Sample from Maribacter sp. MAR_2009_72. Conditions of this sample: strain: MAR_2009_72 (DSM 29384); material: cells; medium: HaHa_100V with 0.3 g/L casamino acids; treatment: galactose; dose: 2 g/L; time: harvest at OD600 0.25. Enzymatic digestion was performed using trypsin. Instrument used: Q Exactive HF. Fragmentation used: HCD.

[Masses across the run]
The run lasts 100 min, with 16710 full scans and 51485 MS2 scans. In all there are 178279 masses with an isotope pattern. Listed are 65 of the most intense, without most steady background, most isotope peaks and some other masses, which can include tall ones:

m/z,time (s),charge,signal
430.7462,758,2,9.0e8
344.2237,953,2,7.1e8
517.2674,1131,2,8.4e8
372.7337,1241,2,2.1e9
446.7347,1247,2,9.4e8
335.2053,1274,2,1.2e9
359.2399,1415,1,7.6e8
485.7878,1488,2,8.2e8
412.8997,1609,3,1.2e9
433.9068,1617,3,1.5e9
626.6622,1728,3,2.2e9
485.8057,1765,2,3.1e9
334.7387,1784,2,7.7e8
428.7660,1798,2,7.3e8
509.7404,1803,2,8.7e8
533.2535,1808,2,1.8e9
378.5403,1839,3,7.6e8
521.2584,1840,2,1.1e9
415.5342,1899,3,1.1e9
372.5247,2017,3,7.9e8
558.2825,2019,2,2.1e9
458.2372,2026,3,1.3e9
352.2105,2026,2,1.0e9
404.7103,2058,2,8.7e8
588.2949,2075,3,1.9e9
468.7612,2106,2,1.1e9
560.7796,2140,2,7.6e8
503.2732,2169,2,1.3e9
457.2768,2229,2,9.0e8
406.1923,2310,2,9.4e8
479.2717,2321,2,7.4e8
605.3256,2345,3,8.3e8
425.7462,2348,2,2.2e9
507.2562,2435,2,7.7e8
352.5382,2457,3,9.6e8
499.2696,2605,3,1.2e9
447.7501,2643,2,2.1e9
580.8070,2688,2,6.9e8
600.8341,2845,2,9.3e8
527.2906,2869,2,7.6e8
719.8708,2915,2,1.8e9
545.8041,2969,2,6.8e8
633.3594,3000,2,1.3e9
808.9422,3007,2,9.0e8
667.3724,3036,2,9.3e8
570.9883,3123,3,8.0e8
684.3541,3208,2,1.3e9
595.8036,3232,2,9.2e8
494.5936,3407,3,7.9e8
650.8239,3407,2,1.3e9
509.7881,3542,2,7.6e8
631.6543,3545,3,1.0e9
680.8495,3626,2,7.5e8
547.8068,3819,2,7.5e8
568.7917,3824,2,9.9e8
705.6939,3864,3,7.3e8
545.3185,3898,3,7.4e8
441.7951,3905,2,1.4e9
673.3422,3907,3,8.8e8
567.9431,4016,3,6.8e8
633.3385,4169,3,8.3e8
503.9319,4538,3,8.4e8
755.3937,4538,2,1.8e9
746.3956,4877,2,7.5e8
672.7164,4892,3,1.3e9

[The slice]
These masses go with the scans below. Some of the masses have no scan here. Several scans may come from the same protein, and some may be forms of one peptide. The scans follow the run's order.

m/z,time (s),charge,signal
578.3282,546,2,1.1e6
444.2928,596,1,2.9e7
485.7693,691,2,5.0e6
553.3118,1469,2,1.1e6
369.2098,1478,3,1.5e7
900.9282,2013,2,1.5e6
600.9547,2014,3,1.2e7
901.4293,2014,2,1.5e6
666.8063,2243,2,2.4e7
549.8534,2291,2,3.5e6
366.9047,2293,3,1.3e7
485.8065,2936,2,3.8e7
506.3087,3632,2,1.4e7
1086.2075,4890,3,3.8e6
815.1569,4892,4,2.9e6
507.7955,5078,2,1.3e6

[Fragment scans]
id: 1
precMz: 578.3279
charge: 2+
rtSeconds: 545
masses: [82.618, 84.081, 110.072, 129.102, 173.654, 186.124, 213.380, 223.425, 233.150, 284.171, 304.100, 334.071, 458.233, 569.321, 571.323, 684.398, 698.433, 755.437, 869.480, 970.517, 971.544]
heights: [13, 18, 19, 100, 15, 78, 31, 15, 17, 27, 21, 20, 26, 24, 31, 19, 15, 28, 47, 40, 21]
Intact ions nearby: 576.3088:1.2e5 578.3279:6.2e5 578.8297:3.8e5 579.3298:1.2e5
Candidate: GKTNAIISSHK (almost certain)
Protein: DNA helicase RecQ (SAMN05192540_2329, A0A1H4PPG1, Maribacter dokdonensis)
Peak identities: 284.171 [y2], 458.233 [y4], 571.323 [y5], 684.398 [y6], 755.437 [y7], 869.480 [y8], 970.517 [y9], 186.124 [b2], 698.433 [b7], 129.102 [y1-H2O], 569.321 [parent-H2O²⁺], 84.081 [K-NH3 immonium], 110.072 [H immonium]

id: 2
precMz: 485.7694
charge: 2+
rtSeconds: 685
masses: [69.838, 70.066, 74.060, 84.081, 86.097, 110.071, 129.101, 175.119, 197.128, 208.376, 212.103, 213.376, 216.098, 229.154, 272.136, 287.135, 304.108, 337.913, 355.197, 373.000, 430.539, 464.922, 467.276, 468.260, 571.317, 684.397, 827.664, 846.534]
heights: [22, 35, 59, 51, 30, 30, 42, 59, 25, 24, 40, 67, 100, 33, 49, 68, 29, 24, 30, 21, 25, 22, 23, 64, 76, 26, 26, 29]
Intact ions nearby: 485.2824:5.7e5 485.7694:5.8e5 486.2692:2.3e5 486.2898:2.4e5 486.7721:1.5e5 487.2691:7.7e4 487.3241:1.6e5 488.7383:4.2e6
Candidate: TNAIISSHK (about even)
Protein: DNA helicase RecQ (SAMN05192540_2329, A0A1H4PPG1, Maribacter dokdonensis), if the peptide is right
Peak identities: 571.317 [y5], 684.397 [y6], 216.098 [b2], 287.135 [b3], 129.101 [y1-H2O], 74.060 [a1], 84.081 [K-NH3 immonium], 86.097 [L/I immonium], 110.071 [H immonium]

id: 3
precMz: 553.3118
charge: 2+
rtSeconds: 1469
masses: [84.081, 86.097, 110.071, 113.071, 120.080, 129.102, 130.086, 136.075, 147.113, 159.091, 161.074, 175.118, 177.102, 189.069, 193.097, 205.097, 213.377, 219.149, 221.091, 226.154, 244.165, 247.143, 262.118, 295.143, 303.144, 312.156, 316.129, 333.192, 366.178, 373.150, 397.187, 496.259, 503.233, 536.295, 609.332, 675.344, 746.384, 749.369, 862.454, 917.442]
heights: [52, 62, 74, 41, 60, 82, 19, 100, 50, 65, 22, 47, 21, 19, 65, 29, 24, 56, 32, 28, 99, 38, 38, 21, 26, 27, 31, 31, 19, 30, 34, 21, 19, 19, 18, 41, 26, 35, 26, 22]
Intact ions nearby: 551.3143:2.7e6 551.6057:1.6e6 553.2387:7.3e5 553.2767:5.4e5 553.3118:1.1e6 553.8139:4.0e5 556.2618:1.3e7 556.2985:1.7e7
Candidate: FVIHHDIPK (almost certain)
Protein: DNA helicase RecQ (SAMN05192540_2329, A0A1H4PPG1, Maribacter dokdonensis)
Peak identities: 147.113 [y1], 244.165 [y2], 609.332 [y5], 746.384 [y6], 247.143 [b2], 749.369 [b6], 862.454 [b7], 129.102 [y1-H2O], 130.086 [y1-NH3], 226.154 [y2-H2O], 219.149 [a2], 366.178 [internal HDI], 503.233 [internal IHHD], 84.081 [K-NH3 immonium], 86.097 [L/I immonium], 110.071 [H immonium], 120.080 [F immonium]

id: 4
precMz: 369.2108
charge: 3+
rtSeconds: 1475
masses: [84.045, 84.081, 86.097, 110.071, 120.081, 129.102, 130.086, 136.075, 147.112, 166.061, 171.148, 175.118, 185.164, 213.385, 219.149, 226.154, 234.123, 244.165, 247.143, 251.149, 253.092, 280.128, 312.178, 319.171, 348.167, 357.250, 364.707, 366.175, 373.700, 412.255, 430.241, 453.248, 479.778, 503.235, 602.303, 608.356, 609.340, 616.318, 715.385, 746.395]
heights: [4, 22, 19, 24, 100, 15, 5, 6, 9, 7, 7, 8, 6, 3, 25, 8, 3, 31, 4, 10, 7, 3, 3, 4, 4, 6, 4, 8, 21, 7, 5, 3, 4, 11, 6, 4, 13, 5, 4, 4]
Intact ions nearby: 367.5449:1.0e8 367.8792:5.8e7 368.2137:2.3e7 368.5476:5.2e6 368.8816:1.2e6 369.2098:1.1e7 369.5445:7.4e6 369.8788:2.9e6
Same neutral mass as scan 3, at another charge and at about the same time. Shared peaks include that scan's b2, y1, y2, y5 and y6.
Candidate: FVIHHDIPK (almost certain)
Protein: DNA helicase RecQ (SAMN05192540_2329, A0A1H4PPG1, Maribacter dokdonensis)
Peak identities: 147.112 [y1], 244.165 [y2], 357.250 [y3], 609.340 [y5], 746.395 [y6], 373.700 [y6²⁺], 430.241 [y7²⁺], 479.778 [y8²⁺], 247.143 [b2], 129.102 [y1-H2O], 130.086 [y1-NH3], 226.154 [y2-H2O], 219.149 [a2], 251.149 [internal IH], 253.092 [internal HD], 366.175 [internal HDI], 503.235 [internal IHHD], 84.081 [K-NH3 immonium], 86.097 [L/I immonium], 110.071 [H immonium], 120.081 [F immonium]

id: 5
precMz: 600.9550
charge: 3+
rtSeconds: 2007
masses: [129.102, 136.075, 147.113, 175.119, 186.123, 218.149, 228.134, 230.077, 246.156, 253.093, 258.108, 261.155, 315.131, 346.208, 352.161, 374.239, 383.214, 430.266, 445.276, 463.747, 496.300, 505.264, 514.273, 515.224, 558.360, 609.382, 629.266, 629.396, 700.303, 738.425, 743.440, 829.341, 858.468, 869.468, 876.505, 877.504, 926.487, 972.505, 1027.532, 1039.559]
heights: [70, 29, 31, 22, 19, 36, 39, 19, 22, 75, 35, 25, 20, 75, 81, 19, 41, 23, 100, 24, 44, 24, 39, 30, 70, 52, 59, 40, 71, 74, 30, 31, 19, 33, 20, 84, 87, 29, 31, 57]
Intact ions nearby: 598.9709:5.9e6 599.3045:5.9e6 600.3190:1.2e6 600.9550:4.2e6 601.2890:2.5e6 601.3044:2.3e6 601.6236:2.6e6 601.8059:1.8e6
Candidate: DHVYNAENDNAIVGAAK (almost certain)
Protein: DNA helicase RecQ (SAMN05192540_2329, A0A1H4PPG1, Maribacter dokdonensis)
Peak identities: 147.113 [y1], 218.149 [y2], 346.208 [y4], 445.276 [y5], 558.360 [y6], 629.396 [y7], 743.440 [y8], 858.468 [y9], 972.505 [y10], 253.093 [b2], 352.161 [b3], 515.224 [b4], 629.266 [b5], 700.303 [b6], 829.341 [b7], 129.102 [y1-H2O], 228.134 [internal VGA], 230.077 [internal ND], 315.131 [internal NAE], 136.075 [Y immonium]

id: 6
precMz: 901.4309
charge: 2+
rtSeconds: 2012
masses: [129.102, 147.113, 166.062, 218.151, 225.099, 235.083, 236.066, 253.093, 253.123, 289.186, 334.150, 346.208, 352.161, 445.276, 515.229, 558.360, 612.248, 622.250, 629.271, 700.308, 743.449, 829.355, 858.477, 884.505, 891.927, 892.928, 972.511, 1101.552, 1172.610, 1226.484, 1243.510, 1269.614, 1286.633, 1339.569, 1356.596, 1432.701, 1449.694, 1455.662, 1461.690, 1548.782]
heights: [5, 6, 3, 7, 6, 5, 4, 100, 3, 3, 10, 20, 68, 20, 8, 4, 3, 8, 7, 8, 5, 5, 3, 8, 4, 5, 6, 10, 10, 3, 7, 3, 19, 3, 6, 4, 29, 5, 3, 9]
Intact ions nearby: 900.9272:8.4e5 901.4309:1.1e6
Candidate: DHVYNAENDNAIVGAAK at M+1 (almost certain)
Protein: DNA helicase RecQ (SAMN05192540_2329, A0A1H4PPG1, Maribacter dokdonensis)
Peak identities: 147.113 [y1], 218.151 [y2], 289.186 [y3], 346.208 [y4], 445.276 [y5], 558.360 [y6], 743.449 [y8], 858.477 [y9], 972.511 [y10], 1101.552 [y11], 1172.610 [y12], 1286.633 [y13], 1449.694 [y14], 1548.782 [y15], 253.093 [b2], 352.161 [b3], 515.229 [b4], 629.271 [b5], 700.308 [b6], 829.355 [b7], 1243.510 [b11], 622.250 [b11²⁺], 1356.596 [b12], 1455.662 [b13], 129.102 [y1-H2O], 1269.614 [y13-NH3], 235.083 [b2-H2O], 334.150 [b3-H2O], 612.248 [b5-NH3], 1226.484 [b11-NH3], 1339.569 [b12-NH3], 225.099 [a2], 891.927 [parent-H2O²⁺]

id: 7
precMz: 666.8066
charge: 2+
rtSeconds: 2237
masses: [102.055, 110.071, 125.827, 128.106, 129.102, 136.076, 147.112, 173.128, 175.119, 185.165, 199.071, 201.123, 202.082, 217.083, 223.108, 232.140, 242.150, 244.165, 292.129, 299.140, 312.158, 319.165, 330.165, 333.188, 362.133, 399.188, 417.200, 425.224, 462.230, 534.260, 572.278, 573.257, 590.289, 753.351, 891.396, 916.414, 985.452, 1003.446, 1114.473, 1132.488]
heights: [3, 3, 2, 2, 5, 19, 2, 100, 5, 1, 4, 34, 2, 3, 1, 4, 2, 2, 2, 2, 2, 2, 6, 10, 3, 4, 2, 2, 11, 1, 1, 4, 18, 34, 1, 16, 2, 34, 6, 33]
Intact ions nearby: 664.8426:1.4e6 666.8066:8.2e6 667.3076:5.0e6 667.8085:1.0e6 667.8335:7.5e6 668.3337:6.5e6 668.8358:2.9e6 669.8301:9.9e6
Candidate: SIESYYQETGR (almost certain)
Protein: DNA helicase RecQ (SAMN05192540_2329, A0A1H4PPG1, Maribacter dokdonensis)
Peak identities: 175.119 [y1], 232.140 [y2], 333.188 [y3], 462.230 [y4], 590.289 [y5], 753.351 [y6], 916.414 [y7], 1003.446 [y8], 1132.488 [y9], 201.123 [b2], 330.165 [b3], 417.200 [b4], 572.278 [y5-H2O], 573.257 [y5-NH3], 1114.473 [y9-H2O], 312.158 [b3-H2O], 399.188 [b4-H2O], 173.128 [a2], 199.071 [internal ES-H2O], 217.083 [internal ES], 292.129 [internal YQ], 102.055 [E immonium], 136.076 [Y immonium]

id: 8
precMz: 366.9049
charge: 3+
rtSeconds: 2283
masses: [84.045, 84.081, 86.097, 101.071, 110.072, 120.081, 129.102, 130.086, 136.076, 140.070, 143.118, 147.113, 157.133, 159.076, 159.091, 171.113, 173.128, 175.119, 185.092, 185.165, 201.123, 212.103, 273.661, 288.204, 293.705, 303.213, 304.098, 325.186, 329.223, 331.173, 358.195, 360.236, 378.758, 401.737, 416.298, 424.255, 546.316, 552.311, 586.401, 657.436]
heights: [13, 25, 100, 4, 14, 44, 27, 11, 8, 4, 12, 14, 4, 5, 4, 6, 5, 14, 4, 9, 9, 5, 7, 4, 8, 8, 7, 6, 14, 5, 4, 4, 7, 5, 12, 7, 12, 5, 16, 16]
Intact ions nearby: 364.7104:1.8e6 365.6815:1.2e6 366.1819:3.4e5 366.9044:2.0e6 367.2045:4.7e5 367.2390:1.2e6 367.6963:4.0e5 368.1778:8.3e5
Candidate: QTLVAGLLRK (almost certain)
Protein: DNA helicase RecQ (SAMN05192540_2329, A0A1H4PPG1, Maribacter dokdonensis)
Peak identities: 147.113 [y1], 303.213 [y2], 416.298 [y3], 586.401 [y5], 293.705 [y5²⁺], 657.436 [y6], 329.223 [y6²⁺], 378.758 [y7²⁺], 129.102 [y1-H2O], 130.086 [y1-NH3], 212.103 [b2-H2O], 325.186 [b3-H2O], 424.255 [b4-H2O], 552.311 [b6-H2O], 101.071 [a1], 143.118 [internal VA-CO], 171.113 [internal VA], 84.045 [Q-NH3 immonium], 84.081 [K-NH3 immonium], 86.097 [L/I immonium]

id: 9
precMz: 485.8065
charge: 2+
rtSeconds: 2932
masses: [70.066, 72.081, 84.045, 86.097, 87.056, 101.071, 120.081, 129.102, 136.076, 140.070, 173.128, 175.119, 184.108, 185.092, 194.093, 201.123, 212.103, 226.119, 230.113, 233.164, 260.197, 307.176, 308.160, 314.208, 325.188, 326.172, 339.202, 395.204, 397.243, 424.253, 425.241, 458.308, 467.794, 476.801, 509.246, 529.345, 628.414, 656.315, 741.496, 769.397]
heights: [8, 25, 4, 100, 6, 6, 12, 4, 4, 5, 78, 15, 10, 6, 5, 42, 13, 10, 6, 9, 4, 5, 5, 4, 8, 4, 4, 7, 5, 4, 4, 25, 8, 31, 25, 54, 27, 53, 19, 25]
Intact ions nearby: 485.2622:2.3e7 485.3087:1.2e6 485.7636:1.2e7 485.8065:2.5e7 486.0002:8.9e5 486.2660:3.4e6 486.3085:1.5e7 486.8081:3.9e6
Against scan 8, the neutral mass is about 128.09 Da lighter. Shifted by that mass: scan 8's y2 to 175.119 (y1 here), y5 to 458.308 (y4 here), y6 to 529.345 (y5 here).
Candidate: QTLVAGLLR (almost certain)
Protein: DNA helicase RecQ (SAMN05192540_2329, A0A1H4PPG1, Maribacter dokdonensis)
Peak identities: 175.119 [y1], 458.308 [y4], 529.345 [y5], 628.414 [y6], 741.496 [y7], 230.113 [b2], 212.103 [b2-H2O], 325.188 [b3-H2O], 326.172 [b3-NH3], 424.253 [b4-H2O], 425.241 [b4-NH3], 101.071 [a1], 476.801 [parent-H2O²⁺], 72.081 [V immonium], 84.045 [Q-NH3 immonium], 86.097 [L/I immonium]
Looks chimeric with: SLIFNYGR, charge 2, m/z 485.26; its peaks: 201.123 [b2], 314.208 [b3], 395.204 [y3], 509.246 [y4], 656.315 [y5], 769.397 [y6]

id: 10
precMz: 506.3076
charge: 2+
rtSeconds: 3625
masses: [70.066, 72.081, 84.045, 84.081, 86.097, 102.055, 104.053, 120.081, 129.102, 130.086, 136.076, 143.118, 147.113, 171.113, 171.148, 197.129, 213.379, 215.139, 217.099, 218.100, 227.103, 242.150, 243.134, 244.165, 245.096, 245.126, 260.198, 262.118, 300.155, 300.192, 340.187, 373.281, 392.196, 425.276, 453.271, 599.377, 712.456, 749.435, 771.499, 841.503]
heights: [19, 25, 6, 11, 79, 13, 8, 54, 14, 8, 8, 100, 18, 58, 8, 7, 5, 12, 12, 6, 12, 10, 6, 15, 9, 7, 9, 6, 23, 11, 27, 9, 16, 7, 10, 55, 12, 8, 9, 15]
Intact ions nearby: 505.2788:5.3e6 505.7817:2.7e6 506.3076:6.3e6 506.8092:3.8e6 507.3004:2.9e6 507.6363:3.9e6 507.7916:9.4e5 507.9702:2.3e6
Candidate: GLEIPELIK (almost certain)
Protein: DNA helicase RecQ (SAMN05192540_2329, A0A1H4PPG1, Maribacter dokdonensis)
Peak identities: 147.113 [y1], 260.198 [y2], 373.281 [y3], 599.377 [y5], 300.192 [y5²⁺], 712.456 [y6], 841.503 [y7], 171.113 [b2], 300.155 [b3], 129.102 [y1-H2O], 130.086 [y1-NH3], 143.118 [a2], 215.139 [internal LE-CO], 227.103 [internal PE], 243.134 [internal LE], 340.187 [internal EIP], 453.271 [internal LEIP], 70.066 [P immonium], 84.045 [E-H2O immonium], 84.081 [K-NH3 immonium], 86.097 [L/I immonium], 102.055 [E immonium]

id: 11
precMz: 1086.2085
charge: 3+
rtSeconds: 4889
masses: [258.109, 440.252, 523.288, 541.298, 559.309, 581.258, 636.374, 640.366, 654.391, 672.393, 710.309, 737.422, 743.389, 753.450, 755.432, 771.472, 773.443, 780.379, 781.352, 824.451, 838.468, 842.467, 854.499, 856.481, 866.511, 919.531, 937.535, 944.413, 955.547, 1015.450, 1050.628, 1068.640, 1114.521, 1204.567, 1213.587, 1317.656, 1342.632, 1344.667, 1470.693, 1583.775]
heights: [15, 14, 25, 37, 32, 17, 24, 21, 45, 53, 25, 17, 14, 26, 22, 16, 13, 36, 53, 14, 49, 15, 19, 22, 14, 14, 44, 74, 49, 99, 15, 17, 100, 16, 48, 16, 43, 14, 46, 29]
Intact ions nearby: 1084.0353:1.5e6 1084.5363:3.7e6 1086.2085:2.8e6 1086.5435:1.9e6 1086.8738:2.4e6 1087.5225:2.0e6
Candidate: FMSGKPVAEQEIGNALLQEVVAYAETSMSR at M+1 (highly likely)
Protein: DNA helicase RecQ (SAMN05192540_2329, A0A1H4PPG1, Maribacter dokdonensis)
Peak identities: 710.309 [y6], 781.352 [y7], 944.413 [y8], 1015.450 [y9], 1114.521 [y10], 1213.587 [y11], 1342.632 [y12], 1470.693 [y13], 1583.775 [y14], 1204.567 [b11], 1317.656 [b12], 780.379 [b15²⁺], 1344.667 [y25-NH3²⁺], 258.109 [internal EQ]

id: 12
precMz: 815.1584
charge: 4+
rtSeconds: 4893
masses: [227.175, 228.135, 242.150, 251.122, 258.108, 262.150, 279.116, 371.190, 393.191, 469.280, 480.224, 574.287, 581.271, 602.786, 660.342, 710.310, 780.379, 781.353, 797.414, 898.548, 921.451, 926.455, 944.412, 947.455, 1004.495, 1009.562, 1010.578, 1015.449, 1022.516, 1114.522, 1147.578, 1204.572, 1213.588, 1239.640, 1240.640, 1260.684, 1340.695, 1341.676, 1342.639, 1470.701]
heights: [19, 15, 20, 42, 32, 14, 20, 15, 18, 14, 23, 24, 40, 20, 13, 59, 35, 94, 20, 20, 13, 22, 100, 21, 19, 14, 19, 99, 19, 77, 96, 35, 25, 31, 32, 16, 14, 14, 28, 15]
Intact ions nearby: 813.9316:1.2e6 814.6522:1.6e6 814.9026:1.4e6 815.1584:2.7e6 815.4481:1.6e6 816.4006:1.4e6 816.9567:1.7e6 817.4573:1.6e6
Candidate: FMSGKPVAEQEIGNALLQEVVAYAETSMSR at M+2 (almost certain)
Protein: DNA helicase RecQ (SAMN05192540_2329, A0A1H4PPG1, Maribacter dokdonensis)
Peak identities: 262.150 [y2], 393.191 [y3], 480.224 [y4], 581.271 [y5], 710.310 [y6], 781.353 [y7], 944.412 [y8], 1015.449 [y9], 1114.522 [y10], 1213.588 [y11], 1342.639 [y12], 1470.701 [y13], 279.116 [b2], 947.455 [b9], 1204.572 [b11], 602.786 [b11²⁺], 780.379 [b15²⁺], 251.122 [a2], 227.175 [internal LL], 242.150 [internal LQ], 258.108 [internal EQ], 371.190 [internal QEI]

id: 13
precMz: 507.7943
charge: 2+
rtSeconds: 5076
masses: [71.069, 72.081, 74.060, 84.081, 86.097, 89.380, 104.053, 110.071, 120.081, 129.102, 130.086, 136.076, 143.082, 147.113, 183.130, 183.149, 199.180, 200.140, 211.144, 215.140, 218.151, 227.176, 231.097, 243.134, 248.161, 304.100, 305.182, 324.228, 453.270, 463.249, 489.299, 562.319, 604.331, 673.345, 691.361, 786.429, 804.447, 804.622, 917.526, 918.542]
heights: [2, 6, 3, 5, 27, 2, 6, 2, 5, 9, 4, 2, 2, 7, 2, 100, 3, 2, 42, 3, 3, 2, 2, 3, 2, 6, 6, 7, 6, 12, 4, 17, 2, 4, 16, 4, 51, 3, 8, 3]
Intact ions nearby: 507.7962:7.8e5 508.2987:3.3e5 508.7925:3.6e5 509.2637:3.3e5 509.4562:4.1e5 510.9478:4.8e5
Candidate: LPLSDIASAK (almost certain)
Protein: DNA helicase RecQ (SAMN05192540_2329, A0A1H4PPG1, Maribacter dokdonensis)
Peak identities: 147.113 [y1], 218.151 [y2], 305.182 [y3], 489.299 [y5], 604.331 [y6], 691.361 [y7], 804.447 [y8], 211.144 [b2], 324.228 [b3], 129.102 [y1-H2O], 130.086 [y1-NH3], 200.140 [y2-H2O], 673.345 [y7-H2O], 786.429 [y8-H2O], 183.149 [a2], 84.081 [K-NH3 immonium], 86.097 [L/I immonium]

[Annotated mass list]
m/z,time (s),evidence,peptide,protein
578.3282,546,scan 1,GKTNAIISSHK,DNA helicase RecQ (A0A1H4PPG1)
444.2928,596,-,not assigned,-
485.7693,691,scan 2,TNAIISSHK (only a guess),"DNA helicase RecQ (A0A1H4PPG1), if the peptide is right"
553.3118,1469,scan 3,FVIHHDIPK,DNA helicase RecQ (A0A1H4PPG1)
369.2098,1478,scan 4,FVIHHDIPK,DNA helicase RecQ (A0A1H4PPG1)
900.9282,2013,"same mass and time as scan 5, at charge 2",DHVYNAENDNAIVGAAK,DNA helicase RecQ (A0A1H4PPG1)
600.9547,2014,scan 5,DHVYNAENDNAIVGAAK,DNA helicase RecQ (A0A1H4PPG1)
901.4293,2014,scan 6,DHVYNAENDNAIVGAAK at M+1,DNA helicase RecQ (A0A1H4PPG1)
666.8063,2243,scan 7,SIESYYQETGR,DNA helicase RecQ (A0A1H4PPG1)
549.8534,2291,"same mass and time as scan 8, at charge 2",QTLVAGLLRK,DNA helicase RecQ (A0A1H4PPG1)
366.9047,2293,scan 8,QTLVAGLLRK,DNA helicase RecQ (A0A1H4PPG1)
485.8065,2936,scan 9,QTLVAGLLR,DNA helicase RecQ (A0A1H4PPG1)
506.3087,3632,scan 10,GLEIPELIK,DNA helicase RecQ (A0A1H4PPG1)
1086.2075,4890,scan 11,FMSGKPVAEQEIGNALLQEVVAYAETSMSR at M+1,DNA helicase RecQ (A0A1H4PPG1)
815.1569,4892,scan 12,FMSGKPVAEQEIGNALLQEVVAYAETSMSR at M+2,DNA helicase RecQ (A0A1H4PPG1)
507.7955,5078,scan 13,LPLSDIASAK,DNA helicase RecQ (A0A1H4PPG1)

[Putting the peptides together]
- Scans 1, 3, 4, 5, 6, 7, 8, 9, 10, 11, 12 and 13: 9 peptides of DNA helicase RecQ (SAMN05192540_2329, A0A1H4PPG1, Maribacter dokdonensis). These scans cover residues 311-330, 355-384, 448-458, 482-491, 520-536 and 647-665 of its 736 residues. Scan 2 may belong here too.